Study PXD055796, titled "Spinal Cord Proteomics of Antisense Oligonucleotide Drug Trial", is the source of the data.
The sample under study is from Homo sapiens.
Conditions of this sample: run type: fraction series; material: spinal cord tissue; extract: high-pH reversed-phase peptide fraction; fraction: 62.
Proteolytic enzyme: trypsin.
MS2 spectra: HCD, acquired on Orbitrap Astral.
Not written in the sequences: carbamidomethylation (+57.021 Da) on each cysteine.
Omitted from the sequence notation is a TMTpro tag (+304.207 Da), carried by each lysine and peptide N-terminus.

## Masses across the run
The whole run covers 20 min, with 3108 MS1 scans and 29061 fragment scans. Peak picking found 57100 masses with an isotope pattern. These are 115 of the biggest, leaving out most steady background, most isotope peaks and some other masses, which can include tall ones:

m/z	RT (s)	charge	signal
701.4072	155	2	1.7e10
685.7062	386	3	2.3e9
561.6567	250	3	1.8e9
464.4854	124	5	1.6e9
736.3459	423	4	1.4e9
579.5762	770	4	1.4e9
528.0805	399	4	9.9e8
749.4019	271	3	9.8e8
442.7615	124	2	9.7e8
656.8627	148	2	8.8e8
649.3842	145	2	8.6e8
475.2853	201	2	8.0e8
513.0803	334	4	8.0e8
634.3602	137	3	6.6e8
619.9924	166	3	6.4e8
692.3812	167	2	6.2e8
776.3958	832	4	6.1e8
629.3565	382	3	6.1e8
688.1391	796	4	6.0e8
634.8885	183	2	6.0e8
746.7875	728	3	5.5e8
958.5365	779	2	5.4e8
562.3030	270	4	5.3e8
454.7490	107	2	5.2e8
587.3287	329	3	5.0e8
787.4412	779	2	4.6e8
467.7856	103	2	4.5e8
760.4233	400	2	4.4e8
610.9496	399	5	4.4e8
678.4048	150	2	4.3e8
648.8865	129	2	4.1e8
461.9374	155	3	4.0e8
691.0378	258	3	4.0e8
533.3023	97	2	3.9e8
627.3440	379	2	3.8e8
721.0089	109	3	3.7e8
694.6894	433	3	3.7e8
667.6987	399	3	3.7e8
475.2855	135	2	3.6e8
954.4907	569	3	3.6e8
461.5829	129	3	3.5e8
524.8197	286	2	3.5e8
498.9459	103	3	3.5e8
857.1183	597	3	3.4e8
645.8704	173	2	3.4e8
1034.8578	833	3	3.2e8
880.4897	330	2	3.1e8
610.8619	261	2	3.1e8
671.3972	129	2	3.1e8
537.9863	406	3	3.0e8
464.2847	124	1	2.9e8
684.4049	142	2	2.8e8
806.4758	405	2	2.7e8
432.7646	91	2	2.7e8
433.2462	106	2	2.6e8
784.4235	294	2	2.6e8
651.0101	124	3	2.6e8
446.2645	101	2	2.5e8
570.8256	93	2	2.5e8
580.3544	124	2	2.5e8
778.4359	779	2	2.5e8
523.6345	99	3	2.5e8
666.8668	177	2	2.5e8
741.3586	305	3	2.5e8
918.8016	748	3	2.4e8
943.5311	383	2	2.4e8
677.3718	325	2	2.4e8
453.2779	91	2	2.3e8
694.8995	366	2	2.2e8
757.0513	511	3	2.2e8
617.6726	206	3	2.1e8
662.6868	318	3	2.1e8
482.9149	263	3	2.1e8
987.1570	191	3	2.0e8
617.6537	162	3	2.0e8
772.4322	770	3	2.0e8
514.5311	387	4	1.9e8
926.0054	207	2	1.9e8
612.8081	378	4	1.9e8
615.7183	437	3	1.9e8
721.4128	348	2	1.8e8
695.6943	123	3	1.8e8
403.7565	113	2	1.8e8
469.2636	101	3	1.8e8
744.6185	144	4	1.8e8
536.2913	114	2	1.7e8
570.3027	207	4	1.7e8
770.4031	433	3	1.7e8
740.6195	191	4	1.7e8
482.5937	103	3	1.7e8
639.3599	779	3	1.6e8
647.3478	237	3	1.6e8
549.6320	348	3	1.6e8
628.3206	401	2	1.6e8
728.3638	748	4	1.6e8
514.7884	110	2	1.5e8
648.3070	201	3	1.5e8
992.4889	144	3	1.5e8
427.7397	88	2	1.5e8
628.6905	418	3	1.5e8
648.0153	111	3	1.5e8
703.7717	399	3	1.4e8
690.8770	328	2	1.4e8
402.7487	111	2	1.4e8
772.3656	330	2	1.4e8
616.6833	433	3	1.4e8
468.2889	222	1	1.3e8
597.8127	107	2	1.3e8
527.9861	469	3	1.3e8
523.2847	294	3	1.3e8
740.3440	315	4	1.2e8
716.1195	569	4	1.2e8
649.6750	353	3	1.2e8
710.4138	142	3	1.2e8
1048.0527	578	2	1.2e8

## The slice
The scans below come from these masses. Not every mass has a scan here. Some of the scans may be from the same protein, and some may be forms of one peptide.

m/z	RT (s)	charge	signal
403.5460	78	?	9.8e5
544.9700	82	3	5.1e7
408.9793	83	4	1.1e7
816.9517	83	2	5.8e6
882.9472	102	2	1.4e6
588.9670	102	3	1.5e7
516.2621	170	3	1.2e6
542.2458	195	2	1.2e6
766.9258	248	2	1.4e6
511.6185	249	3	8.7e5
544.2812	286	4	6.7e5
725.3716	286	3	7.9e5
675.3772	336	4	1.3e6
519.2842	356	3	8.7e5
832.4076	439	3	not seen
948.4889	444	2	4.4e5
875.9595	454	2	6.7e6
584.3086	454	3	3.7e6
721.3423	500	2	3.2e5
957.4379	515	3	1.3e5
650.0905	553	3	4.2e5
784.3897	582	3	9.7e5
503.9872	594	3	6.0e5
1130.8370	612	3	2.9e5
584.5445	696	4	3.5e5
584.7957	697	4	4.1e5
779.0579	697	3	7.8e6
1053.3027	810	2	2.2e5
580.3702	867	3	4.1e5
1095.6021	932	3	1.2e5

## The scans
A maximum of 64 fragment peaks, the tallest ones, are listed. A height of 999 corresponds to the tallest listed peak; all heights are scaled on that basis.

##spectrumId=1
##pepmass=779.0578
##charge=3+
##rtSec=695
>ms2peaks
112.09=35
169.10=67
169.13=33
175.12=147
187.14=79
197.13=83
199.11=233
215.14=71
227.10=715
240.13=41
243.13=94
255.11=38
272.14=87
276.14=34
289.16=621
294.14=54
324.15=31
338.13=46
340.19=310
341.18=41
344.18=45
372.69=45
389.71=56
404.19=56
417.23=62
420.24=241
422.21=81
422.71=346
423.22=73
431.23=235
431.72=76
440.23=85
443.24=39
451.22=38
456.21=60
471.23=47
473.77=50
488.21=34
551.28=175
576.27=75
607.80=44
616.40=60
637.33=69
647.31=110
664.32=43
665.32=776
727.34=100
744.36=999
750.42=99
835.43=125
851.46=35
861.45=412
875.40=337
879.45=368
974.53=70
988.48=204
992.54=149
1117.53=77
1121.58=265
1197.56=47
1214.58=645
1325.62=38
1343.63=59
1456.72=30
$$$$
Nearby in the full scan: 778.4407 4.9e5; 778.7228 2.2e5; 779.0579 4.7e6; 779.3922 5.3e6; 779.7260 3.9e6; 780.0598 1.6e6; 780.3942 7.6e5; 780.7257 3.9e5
What each peak is:
175.12	y1 +R
289.16	y2 +N
404.19	y3 +D
576.27	y5 +AT
647.31	y6 +A
324.15	y6++
744.36	y7 +P
372.69	y7++
875.40	y8 +M
988.48	y9 +I
1117.53	y10 +E
1214.58	y11 +P
607.80	y11++
1343.63	y12 +E
1456.72	y13 +L
420.24	b1 +D
551.28	b2 +M
665.32	b3 +N
879.45	b5 +LT
992.54	b6 +L
1121.58	b7 +E
272.14	y2-NH3
488.21	y4-NH3
727.34	y7-NH3
1197.56	y11-NH3
1325.62	y12-H2O
861.45	b5-H2O
974.53	b6-H2O
637.33	a3
851.46	a5
169.10	int PA
187.14	int LT-CO
197.13	int LT-H2O
199.11	int EP-CO
215.14	int LT
227.10	int EP
240.13	int PAA
243.13	int LE
340.19	int LEP
341.18	int PAAT
344.18	int TLE
456.21	int PAATD
471.23	int PEIM
112.09	Imm-R-NH3
Proposed sequence: DMNLTLEPEIMPAATDNR 99%
Source protein: Aminoacylase-1 (ACY1, Q03154)

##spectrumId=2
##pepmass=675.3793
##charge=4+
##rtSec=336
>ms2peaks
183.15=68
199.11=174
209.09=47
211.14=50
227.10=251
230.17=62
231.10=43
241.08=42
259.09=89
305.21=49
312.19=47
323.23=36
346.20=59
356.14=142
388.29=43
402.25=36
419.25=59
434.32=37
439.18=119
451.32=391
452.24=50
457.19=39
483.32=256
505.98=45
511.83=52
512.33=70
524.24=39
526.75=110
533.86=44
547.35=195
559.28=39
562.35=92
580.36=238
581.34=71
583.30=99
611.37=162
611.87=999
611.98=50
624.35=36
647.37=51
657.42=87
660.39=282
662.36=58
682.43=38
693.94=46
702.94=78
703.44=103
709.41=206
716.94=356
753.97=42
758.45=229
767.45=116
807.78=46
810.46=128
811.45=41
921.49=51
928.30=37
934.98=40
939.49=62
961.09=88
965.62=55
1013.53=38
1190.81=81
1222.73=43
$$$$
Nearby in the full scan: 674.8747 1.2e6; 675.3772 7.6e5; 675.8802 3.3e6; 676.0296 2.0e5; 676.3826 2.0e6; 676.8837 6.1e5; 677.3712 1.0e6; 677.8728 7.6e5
What each peak is:
451.32	y1 +K
580.36	y2 +E
709.41	y3 +E
810.46	y4 +T
939.49	y5 +E
583.30	y7++ +PE
965.62	b3 +KID
483.32	b3++
511.83	b4++ +G
547.35	b5++ +A
1222.73	b6 +E
611.87	b6++
660.39	b7++ +P
716.94	b8++ +L
767.45	b9++ +T
562.35	y2-H2O
346.20	y3-H2O++
921.49	y5-H2O
758.45	b9-H2O++
183.15	int PL-CO
199.11	int TP
209.09	int EP-H2O
211.14	int PL
227.10	int EP
231.10	int ET
241.08	int EE-H2O
259.09	int EE
312.19	int PLT
356.14	int PEE
457.19	int TPEE
305.21	cleaved tag
Proposed sequence: KIDGAEPLTPEETEEK 99%
Source protein: SWI/SNF-related matrix-associated actin-dependent regulator of chromatin subfamily A member 1 (SMARCA1, P28370)

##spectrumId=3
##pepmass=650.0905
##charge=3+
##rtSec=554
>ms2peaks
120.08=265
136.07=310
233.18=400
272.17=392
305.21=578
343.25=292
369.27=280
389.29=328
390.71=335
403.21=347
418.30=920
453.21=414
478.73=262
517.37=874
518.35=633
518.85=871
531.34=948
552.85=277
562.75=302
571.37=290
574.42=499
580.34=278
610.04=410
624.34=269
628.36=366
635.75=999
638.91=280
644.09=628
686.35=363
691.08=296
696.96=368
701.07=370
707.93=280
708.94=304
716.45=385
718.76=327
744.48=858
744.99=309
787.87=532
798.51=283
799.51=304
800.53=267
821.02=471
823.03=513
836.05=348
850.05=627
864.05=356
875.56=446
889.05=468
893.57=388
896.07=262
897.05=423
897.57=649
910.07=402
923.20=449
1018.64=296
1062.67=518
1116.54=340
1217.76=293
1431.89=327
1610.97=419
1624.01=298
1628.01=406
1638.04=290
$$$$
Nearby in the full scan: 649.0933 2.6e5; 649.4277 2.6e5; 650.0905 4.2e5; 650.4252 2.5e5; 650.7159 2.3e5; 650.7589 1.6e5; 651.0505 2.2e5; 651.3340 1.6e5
What each peak is: none
Proposed sequence: unknown

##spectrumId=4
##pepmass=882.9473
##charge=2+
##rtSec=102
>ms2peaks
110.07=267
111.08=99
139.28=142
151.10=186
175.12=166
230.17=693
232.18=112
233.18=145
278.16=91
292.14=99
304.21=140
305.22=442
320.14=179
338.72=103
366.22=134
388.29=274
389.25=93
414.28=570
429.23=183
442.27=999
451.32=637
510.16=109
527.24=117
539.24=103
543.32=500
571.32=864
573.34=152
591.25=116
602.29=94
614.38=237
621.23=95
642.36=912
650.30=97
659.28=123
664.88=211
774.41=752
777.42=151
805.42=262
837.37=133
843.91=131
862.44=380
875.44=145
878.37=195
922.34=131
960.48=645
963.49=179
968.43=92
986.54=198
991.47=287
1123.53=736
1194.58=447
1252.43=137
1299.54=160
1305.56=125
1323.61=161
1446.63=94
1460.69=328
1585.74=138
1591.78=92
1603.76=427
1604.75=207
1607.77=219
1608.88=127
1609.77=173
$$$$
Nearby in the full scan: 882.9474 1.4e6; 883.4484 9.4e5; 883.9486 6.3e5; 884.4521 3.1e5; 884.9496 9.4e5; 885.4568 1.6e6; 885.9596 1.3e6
What each peak is:
451.32	y1 +K
614.38	y2 +Y
774.41	y3 +C
960.48	y5 +GE
1123.53	y6 +Y
1194.58	y7 +A
1323.61	y8 +E
442.27	b1 +H
571.32	b2 +E
642.36	b3 +A
805.42	b4 +Y
862.44	b5 +G
991.47	b6 +E
414.28	a1
543.32	a2
777.42	a4
963.49	a6
510.16	int YGEC
110.07	Imm-H
305.22	cleaved tag
Proposed sequence: HEAYGECYK 99%
Source protein: Collagen alpha-2(VI) chain (COL6A2, P12110)

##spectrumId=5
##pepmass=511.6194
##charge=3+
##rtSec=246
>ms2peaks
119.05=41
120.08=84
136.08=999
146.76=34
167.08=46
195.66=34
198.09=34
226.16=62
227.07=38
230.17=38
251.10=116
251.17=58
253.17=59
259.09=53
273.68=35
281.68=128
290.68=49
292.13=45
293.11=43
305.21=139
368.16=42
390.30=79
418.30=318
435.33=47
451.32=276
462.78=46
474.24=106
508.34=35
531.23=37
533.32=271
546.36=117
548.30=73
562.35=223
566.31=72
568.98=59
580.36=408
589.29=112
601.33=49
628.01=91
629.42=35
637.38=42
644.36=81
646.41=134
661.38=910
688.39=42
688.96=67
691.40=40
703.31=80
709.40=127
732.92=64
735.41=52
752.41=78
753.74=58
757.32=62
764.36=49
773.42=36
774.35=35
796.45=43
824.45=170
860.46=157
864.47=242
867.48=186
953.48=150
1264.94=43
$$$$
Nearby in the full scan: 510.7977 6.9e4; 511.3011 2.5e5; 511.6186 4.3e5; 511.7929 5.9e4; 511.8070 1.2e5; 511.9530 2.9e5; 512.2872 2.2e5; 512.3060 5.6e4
What each peak is:
451.32	y1 +K
226.16	y1++
580.36	y2 +E
290.68	y2++
709.40	y3 +E
418.30	b1 +L
546.36	b2 +Q
661.38	b3 +D
824.45	b4 +Y
953.48	b5 +E
562.35	y2-H2O
281.68	y2-H2O++
691.40	y3-H2O
644.36	b3-NH3
390.30	a1
796.45	a4
259.09	int EE
293.11	int YE
136.08	Imm-Y
305.21	cleaved tag
Proposed sequence: LQDYEEK 99%
Source protein: Ezrin (EZR, P15311)

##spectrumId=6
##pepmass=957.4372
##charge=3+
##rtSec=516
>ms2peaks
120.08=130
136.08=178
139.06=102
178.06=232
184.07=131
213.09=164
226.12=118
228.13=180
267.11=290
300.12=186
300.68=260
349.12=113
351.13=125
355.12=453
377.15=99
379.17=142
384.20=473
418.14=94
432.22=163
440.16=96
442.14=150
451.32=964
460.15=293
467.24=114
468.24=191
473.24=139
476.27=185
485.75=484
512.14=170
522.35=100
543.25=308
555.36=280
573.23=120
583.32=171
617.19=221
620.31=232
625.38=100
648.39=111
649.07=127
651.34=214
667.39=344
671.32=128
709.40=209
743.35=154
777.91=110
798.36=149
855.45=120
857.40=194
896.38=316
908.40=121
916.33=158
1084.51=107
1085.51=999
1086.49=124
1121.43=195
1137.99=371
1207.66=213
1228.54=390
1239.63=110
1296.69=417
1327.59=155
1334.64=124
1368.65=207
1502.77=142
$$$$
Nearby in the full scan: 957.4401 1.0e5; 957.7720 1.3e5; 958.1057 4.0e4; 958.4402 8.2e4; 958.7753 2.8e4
What each peak is:
451.32	y1 +K
667.39	y3 +SE
1239.63	y8
620.31	y8++
1368.65	y9 +E
583.32	b2 +FM
743.35	b3 +C
857.40	b4 +N
1085.51	b6 +LD
300.12	int PDS
418.14	int CQE
460.15	int PDSC
573.23	int PDSCI
120.08	Imm-F
Proposed sequence: FMCNLDCQEEPDSCISEK 90%
Source protein: Alpha-galactosidase A (GLA, P06280)

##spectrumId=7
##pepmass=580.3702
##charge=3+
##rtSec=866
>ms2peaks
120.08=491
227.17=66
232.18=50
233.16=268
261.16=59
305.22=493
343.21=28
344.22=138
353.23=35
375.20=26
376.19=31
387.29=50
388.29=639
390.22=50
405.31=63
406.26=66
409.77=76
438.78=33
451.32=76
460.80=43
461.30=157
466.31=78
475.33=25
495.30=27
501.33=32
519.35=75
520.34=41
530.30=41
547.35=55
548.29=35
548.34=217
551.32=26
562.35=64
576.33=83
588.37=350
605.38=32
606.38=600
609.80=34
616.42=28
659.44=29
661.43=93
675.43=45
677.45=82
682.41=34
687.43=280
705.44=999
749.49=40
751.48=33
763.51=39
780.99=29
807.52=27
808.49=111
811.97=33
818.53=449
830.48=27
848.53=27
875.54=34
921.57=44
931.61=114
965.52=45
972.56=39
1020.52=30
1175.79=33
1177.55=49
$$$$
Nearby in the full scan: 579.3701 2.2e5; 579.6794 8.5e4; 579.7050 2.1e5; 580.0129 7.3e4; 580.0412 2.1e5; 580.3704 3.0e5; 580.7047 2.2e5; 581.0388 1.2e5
What each peak is:
451.32	y1 +K
548.34	y2 +N(-nh3)
808.49	y4 +FL
921.57	y5 +L
406.26	b1 +T
519.35	b2 +I
606.38	b3 +S
705.44	b4 +V
818.53	b5 +I
931.61	b6 +L
501.33	b2-H2O
588.37	b3-H2O
687.43	b4-H2O
677.45	a4
227.17	int IL
233.16	int LF-CO
261.16	int LF
120.08	Imm-F
305.22	cleaved tag
Proposed sequence: TISVILFLN(-nh3)K 75%
Source protein: Guanine nucleotide-binding protein G(s) subunit alpha isoforms short (GNAS, P63092), if the peptide is right

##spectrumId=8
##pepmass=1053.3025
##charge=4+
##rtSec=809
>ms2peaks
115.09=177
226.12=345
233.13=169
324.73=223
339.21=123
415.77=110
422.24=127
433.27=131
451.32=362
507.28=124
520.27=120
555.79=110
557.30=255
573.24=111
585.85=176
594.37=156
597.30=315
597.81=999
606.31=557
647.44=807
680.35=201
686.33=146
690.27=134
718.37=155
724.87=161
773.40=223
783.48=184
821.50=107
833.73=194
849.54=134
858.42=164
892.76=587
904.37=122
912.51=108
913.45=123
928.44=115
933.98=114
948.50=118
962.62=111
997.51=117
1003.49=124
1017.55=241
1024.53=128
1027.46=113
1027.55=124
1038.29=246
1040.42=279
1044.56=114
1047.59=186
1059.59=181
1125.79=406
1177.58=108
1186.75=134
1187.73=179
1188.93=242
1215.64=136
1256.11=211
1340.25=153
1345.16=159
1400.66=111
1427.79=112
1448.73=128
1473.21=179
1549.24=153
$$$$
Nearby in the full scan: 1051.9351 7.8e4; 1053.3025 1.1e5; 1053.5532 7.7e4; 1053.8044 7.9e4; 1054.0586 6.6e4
What each peak is:
451.32	y1 +K
647.44	y3 +PV
849.54	y5 +TT
962.62	y6 +I
1187.73	y8 +PQ
594.37	y8++
1027.55	y24+++
557.30	b2 +DH
912.51	b5 +LLE
585.85	y8-NH3++
555.79	b7-H2O++
606.31	b8-H2O++
339.21	int PQI
Proposed sequence: DHLLEESTFAPYIDDLSEEQ(deam)RRAPQITTPVK via the M+2 peak 50%; alternatively DHLLEESTFAPYIDDLSEEQRRAPQITTPVK via the M+3 peak 35%; alternatively DHLLEESTFAPYIDDLSEEQRRAPQ(deam)ITTPVK via the M+2 peak 5%
The 1 Da shift has two readings: isotope or deamidation.
Source protein: Reticulon-1 (RTN1, Q16799)

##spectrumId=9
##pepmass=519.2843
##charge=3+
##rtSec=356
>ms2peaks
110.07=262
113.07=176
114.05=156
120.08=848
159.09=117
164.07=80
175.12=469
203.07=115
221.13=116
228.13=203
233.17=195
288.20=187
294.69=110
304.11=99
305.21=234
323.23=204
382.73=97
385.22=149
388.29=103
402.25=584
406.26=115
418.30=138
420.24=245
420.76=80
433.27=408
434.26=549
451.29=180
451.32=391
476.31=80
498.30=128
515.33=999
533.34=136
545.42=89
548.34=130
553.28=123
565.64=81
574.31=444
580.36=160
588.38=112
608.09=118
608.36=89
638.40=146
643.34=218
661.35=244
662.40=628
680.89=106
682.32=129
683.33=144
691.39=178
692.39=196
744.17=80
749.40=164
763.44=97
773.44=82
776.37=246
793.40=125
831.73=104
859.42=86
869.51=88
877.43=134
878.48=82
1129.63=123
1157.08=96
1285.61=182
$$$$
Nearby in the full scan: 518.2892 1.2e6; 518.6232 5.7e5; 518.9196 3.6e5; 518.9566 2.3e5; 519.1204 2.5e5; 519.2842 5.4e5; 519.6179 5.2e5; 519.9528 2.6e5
What each peak is:
175.12	y1 +R
288.20	y2 +L
402.25	y3 +N
515.33	y4 +I
662.40	y5 +F
763.44	y6 +T
878.48	y7 +D
434.26	b1 +E
793.40	b4 +R(cit)SD
385.22	y3-NH3
498.30	y4-NH3
553.28	y9-NH3++
574.31	b2-NH3
776.37	b4-NH3
877.43	b5-NH3
406.26	a1
203.07	int SD
228.13	int IN
304.11	int SDT
120.08	Imm-F
305.21	cleaved tag
Proposed sequence: ER(cit)SDTFINLR 90%
Source protein: Calpain-2 catalytic subunit (CAPN2, P17655)

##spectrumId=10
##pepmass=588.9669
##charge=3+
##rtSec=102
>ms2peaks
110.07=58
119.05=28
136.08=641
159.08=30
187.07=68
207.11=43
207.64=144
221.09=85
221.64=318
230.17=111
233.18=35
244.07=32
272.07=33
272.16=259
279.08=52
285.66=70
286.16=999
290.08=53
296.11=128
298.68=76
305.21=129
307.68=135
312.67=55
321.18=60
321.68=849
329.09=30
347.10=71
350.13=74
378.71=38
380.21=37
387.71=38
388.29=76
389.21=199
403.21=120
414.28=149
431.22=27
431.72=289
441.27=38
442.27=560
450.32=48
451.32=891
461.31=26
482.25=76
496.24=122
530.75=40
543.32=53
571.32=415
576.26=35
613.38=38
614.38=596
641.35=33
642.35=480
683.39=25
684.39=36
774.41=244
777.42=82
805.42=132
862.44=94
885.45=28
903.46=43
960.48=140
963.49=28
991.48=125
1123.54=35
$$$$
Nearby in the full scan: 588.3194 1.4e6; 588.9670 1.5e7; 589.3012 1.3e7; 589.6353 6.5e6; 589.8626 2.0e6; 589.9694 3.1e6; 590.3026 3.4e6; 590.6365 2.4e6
The same neutral mass as scan 4, at another charge and at about the same time. Shared peaks include scan 4's b4, b5, b6, y1, y2, y3, y5 and y6.
What each peak is:
451.32	y1 +K
614.38	y2 +Y
774.41	y3 +C
387.71	y3++
903.46	y4 +E
960.48	y5 +G
1123.54	y6 +Y
442.27	b1 +H
221.64	b1++
571.32	b2 +E
286.16	b2++
642.35	b3 +A
321.68	b3++
805.42	b4 +Y
403.21	b4++
862.44	b5 +G
431.72	b5++
991.48	b6 +E
496.24	b6++
576.26	b7++ +C
885.45	y4-H2O
312.67	b3-H2O++
414.28	a1
543.32	a2
777.42	a4
963.49	a6
159.08	int GE-CO
187.07	int GE
221.09	int YG
272.07	int EC-H2O
290.08	int EC
329.09	int GEC-H2O
347.10	int GEC
350.13	int YGE
110.07	Imm-H
136.08	Imm-Y
305.21	cleaved tag
Proposed sequence: HEAYGECYK 99%
Source protein: Collagen alpha-2(VI) chain (COL6A2, P12110)

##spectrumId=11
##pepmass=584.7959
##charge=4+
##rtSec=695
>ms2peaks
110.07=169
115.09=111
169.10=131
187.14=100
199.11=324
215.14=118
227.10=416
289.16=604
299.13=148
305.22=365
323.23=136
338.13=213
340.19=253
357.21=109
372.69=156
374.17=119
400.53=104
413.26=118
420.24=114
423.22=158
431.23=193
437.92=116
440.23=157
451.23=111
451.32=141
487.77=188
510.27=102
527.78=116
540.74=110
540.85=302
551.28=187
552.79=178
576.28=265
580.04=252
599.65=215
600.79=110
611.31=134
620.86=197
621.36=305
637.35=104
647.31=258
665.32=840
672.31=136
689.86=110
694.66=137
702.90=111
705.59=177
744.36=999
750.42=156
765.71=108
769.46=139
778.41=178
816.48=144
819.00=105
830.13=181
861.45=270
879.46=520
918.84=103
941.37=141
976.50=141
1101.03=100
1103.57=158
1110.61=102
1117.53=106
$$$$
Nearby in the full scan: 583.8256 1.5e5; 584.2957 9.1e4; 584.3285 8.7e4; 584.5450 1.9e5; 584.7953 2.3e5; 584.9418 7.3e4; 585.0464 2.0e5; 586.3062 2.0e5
What each peak is:
289.16	y2 +NR
576.28	y5 +ATD
647.31	y6 +A
744.36	y7 +P
372.69	y7++
1117.53	y10 +EIM
672.31	y12++ +EP
420.24	b1 +D
551.28	b2 +M
665.32	b3 +N
778.41	b4 +L
879.46	b5 +T
861.45	b5-H2O
1103.57	b7-H2O
750.42	a4
580.04	precursor-H2O++++
340.19	int LEP
Proposed sequence: DMNLTLEPEIMPAATDNR via the M+1 peak 99%
Source protein: Aminoacylase-1 (ACY1, Q03154)

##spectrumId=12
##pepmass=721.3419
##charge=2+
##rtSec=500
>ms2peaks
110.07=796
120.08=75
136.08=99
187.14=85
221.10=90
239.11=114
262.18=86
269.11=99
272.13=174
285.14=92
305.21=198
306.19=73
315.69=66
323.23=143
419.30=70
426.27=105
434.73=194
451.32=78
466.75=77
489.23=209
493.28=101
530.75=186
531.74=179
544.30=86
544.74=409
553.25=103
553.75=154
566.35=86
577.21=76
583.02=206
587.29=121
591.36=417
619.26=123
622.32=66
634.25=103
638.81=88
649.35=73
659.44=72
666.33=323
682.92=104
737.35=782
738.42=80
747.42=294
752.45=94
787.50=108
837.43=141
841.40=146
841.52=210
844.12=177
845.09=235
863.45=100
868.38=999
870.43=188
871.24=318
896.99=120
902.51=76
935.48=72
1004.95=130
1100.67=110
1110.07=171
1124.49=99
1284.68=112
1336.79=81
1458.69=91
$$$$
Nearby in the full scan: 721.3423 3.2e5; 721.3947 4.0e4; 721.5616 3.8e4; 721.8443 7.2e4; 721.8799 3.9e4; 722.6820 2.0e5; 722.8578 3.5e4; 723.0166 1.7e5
What each peak is:
493.28	b2 +MG
622.32	b3 +E
737.35	b4 +D
868.38	b5 +M
553.75	b7++ +HT
638.81	b9++ +IG
544.74	b7-H2O++
110.07	Imm-H
120.08	Imm-F
305.21	cleaved tag
Proposed sequence: MGEDMHTIGF 95%
Source protein: Calpain-2 catalytic subunit (CAPN2, P17655)

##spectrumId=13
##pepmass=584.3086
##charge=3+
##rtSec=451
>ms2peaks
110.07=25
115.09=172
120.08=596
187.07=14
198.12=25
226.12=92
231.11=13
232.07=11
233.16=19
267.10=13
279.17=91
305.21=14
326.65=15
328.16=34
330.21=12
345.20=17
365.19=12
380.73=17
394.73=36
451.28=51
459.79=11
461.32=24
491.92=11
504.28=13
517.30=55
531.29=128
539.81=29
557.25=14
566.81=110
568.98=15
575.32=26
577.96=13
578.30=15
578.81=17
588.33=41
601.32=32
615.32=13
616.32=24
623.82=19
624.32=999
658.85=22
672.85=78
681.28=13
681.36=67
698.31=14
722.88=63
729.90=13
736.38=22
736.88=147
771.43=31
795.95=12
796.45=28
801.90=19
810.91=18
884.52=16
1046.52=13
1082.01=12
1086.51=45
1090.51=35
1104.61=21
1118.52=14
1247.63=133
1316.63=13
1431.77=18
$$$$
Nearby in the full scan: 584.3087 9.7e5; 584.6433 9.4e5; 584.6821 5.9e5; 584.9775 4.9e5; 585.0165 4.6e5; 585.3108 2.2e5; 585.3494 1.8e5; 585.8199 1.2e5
What each peak is:
279.17	y2 +FI
504.28	y4 +PQ
461.32	b1 +R
330.21	b3++ +PT
394.73	b4++ +E
451.28	b5++ +I
531.29	b6++ +C
566.81	b7++ +A
1247.63	b8 +D
624.32	b8++
672.85	b9++ +P
736.88	b10++ +Q
771.43	b4-NH3
884.52	b5-NH3
615.32	b8-H2O++
801.90	b11-NH3++
578.30	precursor-H2O+++
187.07	int AD
198.12	int PQ-CO
226.12	int PQ
232.07	int CA
120.08	Imm-F
305.21	cleaved tag
Proposed sequence: RPTEICADPQFI 99%
Source protein: Calpain-2 catalytic subunit (CAPN2, P17655)

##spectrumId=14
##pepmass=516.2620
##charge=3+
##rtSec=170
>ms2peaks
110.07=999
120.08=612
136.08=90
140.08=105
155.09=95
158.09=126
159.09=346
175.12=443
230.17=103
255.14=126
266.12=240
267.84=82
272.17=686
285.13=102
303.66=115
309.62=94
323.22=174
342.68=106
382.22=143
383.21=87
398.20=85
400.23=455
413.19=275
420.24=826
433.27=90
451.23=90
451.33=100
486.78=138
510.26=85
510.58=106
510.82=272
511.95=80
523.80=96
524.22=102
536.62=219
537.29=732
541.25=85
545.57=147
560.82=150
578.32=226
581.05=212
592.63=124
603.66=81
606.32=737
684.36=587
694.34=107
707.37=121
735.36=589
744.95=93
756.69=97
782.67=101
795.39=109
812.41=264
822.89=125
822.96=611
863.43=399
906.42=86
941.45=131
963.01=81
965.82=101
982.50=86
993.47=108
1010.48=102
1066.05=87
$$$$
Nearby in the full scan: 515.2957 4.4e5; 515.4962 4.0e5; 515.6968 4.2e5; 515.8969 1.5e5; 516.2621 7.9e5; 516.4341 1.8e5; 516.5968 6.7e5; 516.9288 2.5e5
What each peak is:
175.12	y1 +R
272.17	y2 +P
400.23	y3 +Q
537.29	y4 +H
684.36	y5 +F
342.68	y5++
812.41	y6 +Q
941.45	y7 +E
420.24	b1 +D
606.32	b2 +W
735.36	b3 +E
863.43	b4 +Q
1010.48	b5 +F
158.09	y1-NH3
255.14	y2-NH3
383.21	y3-NH3
795.39	y6-NH3
398.20	y6-NH3++
993.47	b5-NH3
578.32	a2
707.37	a3
510.26	precursor-H2O+++
510.58	precursor-NH3+++
266.12	int HQ
285.13	int FH
413.19	int QFH
541.25	int QFHQ
110.07	Imm-H
120.08	Imm-F
159.09	Imm-W
Proposed sequence: DWEQFHQPR 99%
Source protein: dCTP pyrophosphatase 1 (DCTPP1, Q9H773)

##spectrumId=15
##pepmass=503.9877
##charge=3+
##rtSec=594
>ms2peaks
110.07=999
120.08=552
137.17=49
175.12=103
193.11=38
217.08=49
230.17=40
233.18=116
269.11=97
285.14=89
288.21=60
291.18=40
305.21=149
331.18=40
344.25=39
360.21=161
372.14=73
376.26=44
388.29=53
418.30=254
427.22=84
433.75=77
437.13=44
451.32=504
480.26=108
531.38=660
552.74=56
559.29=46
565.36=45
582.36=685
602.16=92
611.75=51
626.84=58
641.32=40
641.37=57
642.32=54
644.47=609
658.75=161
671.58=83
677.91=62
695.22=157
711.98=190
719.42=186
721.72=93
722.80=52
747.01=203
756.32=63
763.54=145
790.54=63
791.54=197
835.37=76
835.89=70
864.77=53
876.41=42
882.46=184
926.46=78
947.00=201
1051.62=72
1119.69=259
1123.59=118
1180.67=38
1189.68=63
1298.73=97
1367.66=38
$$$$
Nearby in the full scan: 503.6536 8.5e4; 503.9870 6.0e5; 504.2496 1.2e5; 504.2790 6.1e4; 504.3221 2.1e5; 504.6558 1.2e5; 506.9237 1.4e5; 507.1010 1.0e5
What each peak is:
451.32	y1 +K
582.36	y2 +M
719.42	y3 +H
360.21	y3++
433.75	y4++ +F
418.30	b1 +I
531.38	b2 +L
644.47	b3 +L
791.54	b4 +F
763.54	a4
269.11	int HM
285.14	int FH
110.07	Imm-H
120.08	Imm-F
305.21	cleaved tag
Proposed sequence: ILLFHMK 95%
Source protein: Collagen alpha-2(VI) chain (COL6A2, P12110) (or a close relative)

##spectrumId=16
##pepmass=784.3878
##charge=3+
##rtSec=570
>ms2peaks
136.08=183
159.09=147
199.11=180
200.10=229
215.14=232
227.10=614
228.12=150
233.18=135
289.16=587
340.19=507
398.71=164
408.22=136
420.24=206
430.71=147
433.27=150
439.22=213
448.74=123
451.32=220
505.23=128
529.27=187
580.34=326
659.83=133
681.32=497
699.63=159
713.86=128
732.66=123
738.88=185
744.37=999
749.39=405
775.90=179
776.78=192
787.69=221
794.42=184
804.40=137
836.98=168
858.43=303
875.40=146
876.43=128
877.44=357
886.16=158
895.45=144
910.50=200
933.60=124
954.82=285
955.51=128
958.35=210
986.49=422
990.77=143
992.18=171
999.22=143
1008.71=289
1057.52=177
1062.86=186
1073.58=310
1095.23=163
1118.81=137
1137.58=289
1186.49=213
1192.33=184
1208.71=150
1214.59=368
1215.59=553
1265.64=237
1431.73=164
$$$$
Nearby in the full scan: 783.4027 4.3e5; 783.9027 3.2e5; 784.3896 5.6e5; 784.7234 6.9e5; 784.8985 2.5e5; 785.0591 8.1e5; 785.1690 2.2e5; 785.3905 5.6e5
Compared with scan 1, this peptide measures about 15.99 Da heavier. The peaks in common include scan 1's b1, y2, y7, y8 and y11. Shifted by that mass: scan 1's b3 to 681.32, b5 to 895.45, b7 to 1137.58.
What each peak is:
289.16	y2 +NR
505.23	y4 +TD
744.37	y7 +PAA
875.40	y8 +M
1214.59	y11 +PEI
420.24	b1 +D
681.32	b3 +M(ox)N
895.45	b5 +LT
1137.58	b7 +LE
877.44	b5-H2O
1073.58	b7-CH4SO
340.19	int LEP
Proposed sequence: DM(ox)NLTLEPEIMPAATDNR 90%
Source protein: Aminoacylase-1 (ACY1, Q03154)

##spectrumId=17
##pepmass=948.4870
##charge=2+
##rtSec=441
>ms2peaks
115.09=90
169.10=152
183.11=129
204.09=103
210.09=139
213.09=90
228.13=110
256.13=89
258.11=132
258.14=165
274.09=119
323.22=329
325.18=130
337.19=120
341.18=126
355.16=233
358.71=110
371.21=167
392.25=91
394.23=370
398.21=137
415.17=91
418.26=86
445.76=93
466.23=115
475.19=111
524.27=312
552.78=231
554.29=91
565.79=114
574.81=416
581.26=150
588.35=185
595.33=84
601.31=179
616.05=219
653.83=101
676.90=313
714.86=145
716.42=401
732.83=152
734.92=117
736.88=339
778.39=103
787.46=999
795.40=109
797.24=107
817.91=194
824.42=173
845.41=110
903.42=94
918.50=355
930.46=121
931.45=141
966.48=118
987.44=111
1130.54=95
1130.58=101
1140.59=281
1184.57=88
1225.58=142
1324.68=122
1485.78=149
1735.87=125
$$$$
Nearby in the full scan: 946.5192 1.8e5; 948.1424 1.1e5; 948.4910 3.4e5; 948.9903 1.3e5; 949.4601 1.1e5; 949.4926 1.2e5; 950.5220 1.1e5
What each peak is:
716.42	b4
787.46	b5 +A
918.50	b6 +M
1130.58	b8-H2O
Proposed sequence: QSPVAMETASTGVAGVS 60%
Source protein: Reticulon-1 (RTN1, Q16799), if the peptide is right

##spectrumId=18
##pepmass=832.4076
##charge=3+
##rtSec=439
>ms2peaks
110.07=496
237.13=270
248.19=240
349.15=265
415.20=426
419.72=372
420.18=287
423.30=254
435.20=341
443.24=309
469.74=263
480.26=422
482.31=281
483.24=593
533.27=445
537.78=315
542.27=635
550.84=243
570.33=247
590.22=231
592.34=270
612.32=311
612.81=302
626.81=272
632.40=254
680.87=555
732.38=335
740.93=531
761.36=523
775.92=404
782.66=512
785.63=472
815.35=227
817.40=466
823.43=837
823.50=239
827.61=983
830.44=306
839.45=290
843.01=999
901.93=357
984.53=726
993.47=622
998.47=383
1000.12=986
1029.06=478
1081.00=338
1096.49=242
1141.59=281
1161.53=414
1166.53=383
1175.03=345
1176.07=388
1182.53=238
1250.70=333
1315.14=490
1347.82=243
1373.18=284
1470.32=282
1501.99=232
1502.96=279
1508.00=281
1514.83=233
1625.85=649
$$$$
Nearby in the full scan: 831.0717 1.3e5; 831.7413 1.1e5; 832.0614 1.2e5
What each peak is: none
Proposed sequence: unassigned

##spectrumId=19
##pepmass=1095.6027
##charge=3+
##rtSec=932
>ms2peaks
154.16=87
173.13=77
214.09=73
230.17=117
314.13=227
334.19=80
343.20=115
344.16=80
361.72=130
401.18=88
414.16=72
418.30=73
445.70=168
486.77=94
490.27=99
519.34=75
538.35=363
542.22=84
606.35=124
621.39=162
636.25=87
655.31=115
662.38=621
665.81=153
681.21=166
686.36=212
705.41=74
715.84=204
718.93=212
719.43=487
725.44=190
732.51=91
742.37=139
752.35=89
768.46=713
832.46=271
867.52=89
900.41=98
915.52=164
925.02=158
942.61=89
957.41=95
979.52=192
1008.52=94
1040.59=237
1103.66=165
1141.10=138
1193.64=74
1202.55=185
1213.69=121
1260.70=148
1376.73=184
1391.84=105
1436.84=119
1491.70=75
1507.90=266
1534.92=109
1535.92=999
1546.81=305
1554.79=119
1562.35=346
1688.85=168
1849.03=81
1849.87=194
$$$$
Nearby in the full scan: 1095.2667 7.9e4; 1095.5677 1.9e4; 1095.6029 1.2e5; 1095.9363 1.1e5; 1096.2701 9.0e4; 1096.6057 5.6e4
What each peak is:
538.35	y2 +SK
343.20	y3++ +M(ox)
832.46	y4 +F
979.52	y5 +F
490.27	y5++
361.72	b3++ +FNR
662.38	b8++
1436.84	b9 +I
718.93	b9++
1535.92	b10 +V
768.46	b10++
867.52	b12++ +PT
1849.03	b13 +D
925.02	b13++
621.39	y3-CH4SO
334.19	y3-H2O++
915.52	y5-CH4SO
705.41	b3-NH3
1193.64	b7-NH3
314.13	int PTD
344.16	int TQN
719.43	b9++ isotope
Proposed sequence: FNRPFLMIIVPTDTQNIFFM(ox)SK via the M+1 peak 90%
Source protein: Alpha-1-antichymotrypsin (SERPINA3, P01011)

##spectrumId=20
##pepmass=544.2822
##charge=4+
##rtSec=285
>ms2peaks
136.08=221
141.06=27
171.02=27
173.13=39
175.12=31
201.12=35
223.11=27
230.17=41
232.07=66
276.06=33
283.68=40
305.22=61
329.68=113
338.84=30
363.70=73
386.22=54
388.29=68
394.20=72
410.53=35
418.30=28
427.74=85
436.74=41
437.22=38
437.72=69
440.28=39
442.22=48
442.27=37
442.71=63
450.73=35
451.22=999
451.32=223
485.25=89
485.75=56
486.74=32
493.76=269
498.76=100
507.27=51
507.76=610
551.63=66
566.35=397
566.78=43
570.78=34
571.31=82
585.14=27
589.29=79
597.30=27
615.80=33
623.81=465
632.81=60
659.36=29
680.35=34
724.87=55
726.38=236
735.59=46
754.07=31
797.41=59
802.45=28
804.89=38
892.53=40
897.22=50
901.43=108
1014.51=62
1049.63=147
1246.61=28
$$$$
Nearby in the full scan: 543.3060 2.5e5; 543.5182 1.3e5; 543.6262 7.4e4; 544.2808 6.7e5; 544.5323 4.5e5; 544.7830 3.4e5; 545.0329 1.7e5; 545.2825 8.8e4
What each peak is:
451.32	y1 +K
566.35	y2 +D
283.68	y2++
726.38	y3 +C
797.41	y4 +A
442.27	b1 +H
571.31	b2 +E
329.68	b3++ +S
394.20	b4++ +E
901.43	b5 +N
451.22	b5++
1014.51	b6 +L
507.76	b6++
589.29	b7++ +Y
632.81	b8++ +S
724.87	b10++ +IA
804.89	b11++ +C
442.22	b5-H2O++
442.71	b5-NH3++
498.76	b6-H2O++
1246.61	b8-H2O
623.81	b8-H2O++
680.35	b9-H2O++
173.13	int SI-CO
201.12	int SI
232.07	int AC
276.06	int CD
136.08	Imm-Y
305.22	cleaved tag
Proposed sequence: HESENLYSIACDK 99%
Source protein: Collagen alpha-2(VI) chain (COL6A2, P12110)

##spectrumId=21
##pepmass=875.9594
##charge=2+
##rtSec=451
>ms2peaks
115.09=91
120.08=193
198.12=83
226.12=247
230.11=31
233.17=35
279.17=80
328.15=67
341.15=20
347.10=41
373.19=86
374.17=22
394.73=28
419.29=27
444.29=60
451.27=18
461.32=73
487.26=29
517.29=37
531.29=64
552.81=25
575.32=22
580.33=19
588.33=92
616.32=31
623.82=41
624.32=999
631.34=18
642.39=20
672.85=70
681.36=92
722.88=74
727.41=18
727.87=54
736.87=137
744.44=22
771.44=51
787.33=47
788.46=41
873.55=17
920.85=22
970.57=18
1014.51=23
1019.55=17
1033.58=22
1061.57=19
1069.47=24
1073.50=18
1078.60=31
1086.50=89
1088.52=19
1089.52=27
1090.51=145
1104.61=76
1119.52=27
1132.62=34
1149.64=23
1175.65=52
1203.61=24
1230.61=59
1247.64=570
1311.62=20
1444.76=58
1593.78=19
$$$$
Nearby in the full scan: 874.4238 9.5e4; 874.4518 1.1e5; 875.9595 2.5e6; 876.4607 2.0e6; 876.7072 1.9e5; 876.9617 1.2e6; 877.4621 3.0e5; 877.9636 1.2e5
The same neutral mass as scan 13, in a different charge state and at about the same time. The peaks in common include scan 13's b1, b6++, b8, b8++, b9++, b10++ and y2.
What each peak is:
279.17	y2 +FI
461.32	b1 +R
788.46	b4 +PTE
1061.57	b6 +IC
531.29	b6++
1132.62	b7 +A
1247.64	b8 +D
624.32	b8++
672.85	b9++ +P
736.87	b10++ +Q
487.26	y4-NH3
642.39	b3-NH3
771.44	b4-NH3
1230.61	b8-NH3
727.87	b10-H2O++
1033.58	a6
1104.61	a7
198.12	int PQ-CO
226.12	int PQ
341.15	int DPQ
347.10	int CAD
373.19	int PQF
120.08	Imm-F
Proposed sequence: RPTEICADPQFI 99%
Source protein: Calpain-2 catalytic subunit (CAPN2, P17655)

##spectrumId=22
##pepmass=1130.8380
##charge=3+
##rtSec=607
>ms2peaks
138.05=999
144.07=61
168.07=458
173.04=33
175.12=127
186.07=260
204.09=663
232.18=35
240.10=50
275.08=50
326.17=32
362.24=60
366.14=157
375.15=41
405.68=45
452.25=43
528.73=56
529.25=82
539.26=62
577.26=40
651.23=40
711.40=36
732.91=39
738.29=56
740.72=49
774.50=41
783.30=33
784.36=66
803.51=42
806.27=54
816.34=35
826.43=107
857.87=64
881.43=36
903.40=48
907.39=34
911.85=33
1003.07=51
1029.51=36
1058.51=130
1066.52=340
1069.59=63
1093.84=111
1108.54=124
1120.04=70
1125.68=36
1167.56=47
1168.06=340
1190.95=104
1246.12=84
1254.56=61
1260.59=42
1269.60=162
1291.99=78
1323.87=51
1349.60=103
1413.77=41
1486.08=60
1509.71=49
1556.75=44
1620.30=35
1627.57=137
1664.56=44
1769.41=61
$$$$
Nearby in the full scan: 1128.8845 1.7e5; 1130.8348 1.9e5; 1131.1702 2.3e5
What each peak is:
175.12	y1 +R
362.24	b1 +G
711.40	b4 +TFT
826.43	b5 +D
1058.51	y9-NH3
138.05	oxonium HexNAc fragment
144.07	oxonium HexNAc fragment
168.07	oxonium HexNAc-2H2O
186.07	oxonium HexNAc-H2O
204.09	oxonium HexNAc
366.14	oxonium HexHexNAc
1066.52	Y0++
1168.06	Y1++
1269.60	Y2++
Proposed sequence: GTFTDCALAN(HexNAc3Hex4)MTEQIR via the M+1 peak 90%
Source protein: Collagen alpha-2(VI) chain (COL6A2, P12110)

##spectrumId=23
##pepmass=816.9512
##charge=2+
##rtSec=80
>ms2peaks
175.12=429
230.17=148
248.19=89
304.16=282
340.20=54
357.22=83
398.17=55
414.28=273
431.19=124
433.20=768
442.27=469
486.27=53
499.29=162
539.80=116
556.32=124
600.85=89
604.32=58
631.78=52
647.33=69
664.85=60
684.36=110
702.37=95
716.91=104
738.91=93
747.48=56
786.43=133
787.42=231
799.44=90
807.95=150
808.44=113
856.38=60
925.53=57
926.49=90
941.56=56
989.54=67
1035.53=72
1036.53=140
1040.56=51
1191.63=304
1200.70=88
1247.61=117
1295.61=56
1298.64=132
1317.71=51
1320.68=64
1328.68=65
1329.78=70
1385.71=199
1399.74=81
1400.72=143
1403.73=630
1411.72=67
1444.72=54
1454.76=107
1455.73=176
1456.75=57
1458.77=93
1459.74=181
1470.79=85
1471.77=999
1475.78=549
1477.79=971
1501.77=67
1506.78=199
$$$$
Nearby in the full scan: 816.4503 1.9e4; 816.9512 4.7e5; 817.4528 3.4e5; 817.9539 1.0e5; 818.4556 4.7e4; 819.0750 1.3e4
What each peak is:
175.12	y1 +R
304.16	y2 +E
433.20	y3 +E
1191.63	y8
442.27	b1 +H
499.29	b2 +G
1200.70	b6
600.85	b6++
1458.77	b8 +EE
414.28	a1
807.95	precursor-H2O++
808.44	precursor-NH3++
Proposed sequence: HGGPKDEER 99%
Source protein: Superoxide dismutase [Cu-Zn] (SOD1, P00441)

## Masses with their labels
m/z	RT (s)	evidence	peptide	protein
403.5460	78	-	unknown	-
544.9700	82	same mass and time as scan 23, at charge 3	HGGPKDEER	SOD1
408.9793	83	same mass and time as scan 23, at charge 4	HGGPKDEER	SOD1
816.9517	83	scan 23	HGGPKDEER	SOD1
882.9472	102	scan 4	HEAYGECYK	COL6A2
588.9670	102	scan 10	HEAYGECYK	COL6A2
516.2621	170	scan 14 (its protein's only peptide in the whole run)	DWEQFHQPR	DCTPP1 (rests on one peptide)
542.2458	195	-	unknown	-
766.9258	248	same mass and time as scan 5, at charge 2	LQDYEEK	EZR
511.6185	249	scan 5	LQDYEEK	EZR
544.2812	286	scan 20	HESENLYSIACDK	COL6A2
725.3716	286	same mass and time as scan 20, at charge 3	HESENLYSIACDK	COL6A2
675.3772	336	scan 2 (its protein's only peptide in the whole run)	KIDGAEPLTPEETEEK	SMARCA1 (rests on one peptide)
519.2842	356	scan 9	ER(cit)SDTFINLR	CAPN2
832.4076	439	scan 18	unknown	-
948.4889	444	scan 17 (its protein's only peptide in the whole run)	QSPVAMETASTGVAGVS (uncertain)	RTN1, if the peptide is right (rests on one peptide)
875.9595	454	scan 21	RPTEICADPQFI	CAPN2
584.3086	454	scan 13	RPTEICADPQFI	CAPN2
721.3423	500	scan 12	MGEDMHTIGF	CAPN2
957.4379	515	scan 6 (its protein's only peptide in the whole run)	FMCNLDCQEEPDSCISEK	GLA (rests on one peptide)
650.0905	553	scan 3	unknown	-
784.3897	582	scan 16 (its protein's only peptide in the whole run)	DM(ox)NLTLEPEIMPAATDNR	ACY1 (rests on one peptide)
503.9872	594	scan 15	ILLFHMK	COL6A2 (or a close relative)
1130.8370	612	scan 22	GTFTDCALAN(HexNAc3Hex4)MTEQIR via the M+1 peak	COL6A2
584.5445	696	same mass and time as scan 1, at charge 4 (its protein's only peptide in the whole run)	DMNLTLEPEIMPAATDNR	ACY1 (rests on one peptide)
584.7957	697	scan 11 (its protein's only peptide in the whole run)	DMNLTLEPEIMPAATDNR via the M+1 peak	ACY1 (rests on one peptide)
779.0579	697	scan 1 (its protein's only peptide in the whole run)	DMNLTLEPEIMPAATDNR	ACY1 (rests on one peptide)
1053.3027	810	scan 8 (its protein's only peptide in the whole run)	DHLLEESTFAPYIDDLSEEQ(deam)RRAPQITTPVK via the M+2 peak (uncertain)	RTN1 (rests on one peptide)
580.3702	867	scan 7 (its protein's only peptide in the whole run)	TISVILFLN(-nh3)K (uncertain)	GNAS, if the peptide is right (rests on one peptide)
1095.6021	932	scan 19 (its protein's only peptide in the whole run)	FNRPFLMIIVPTDTQNIFFM(ox)SK via the M+1 peak	SERPINA3 (rests on one peptide)

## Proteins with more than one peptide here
- Scans 4, 10, 15, 20 and 22: 4 peptides of Collagen alpha-2(VI) chain (COL6A2, P12110). These scans cover residues 65-71, 131-146, 240-248 and 767-779 of its 1019 residues. 1 of the peptides could also come from a close relative.
- Scans 9, 12, 13 and 21: 3 peptides of Calpain-2 catalytic subunit (CAPN2, P17655). These scans cover residues 77-88, 422-431 and 460-469 of its 700 residues.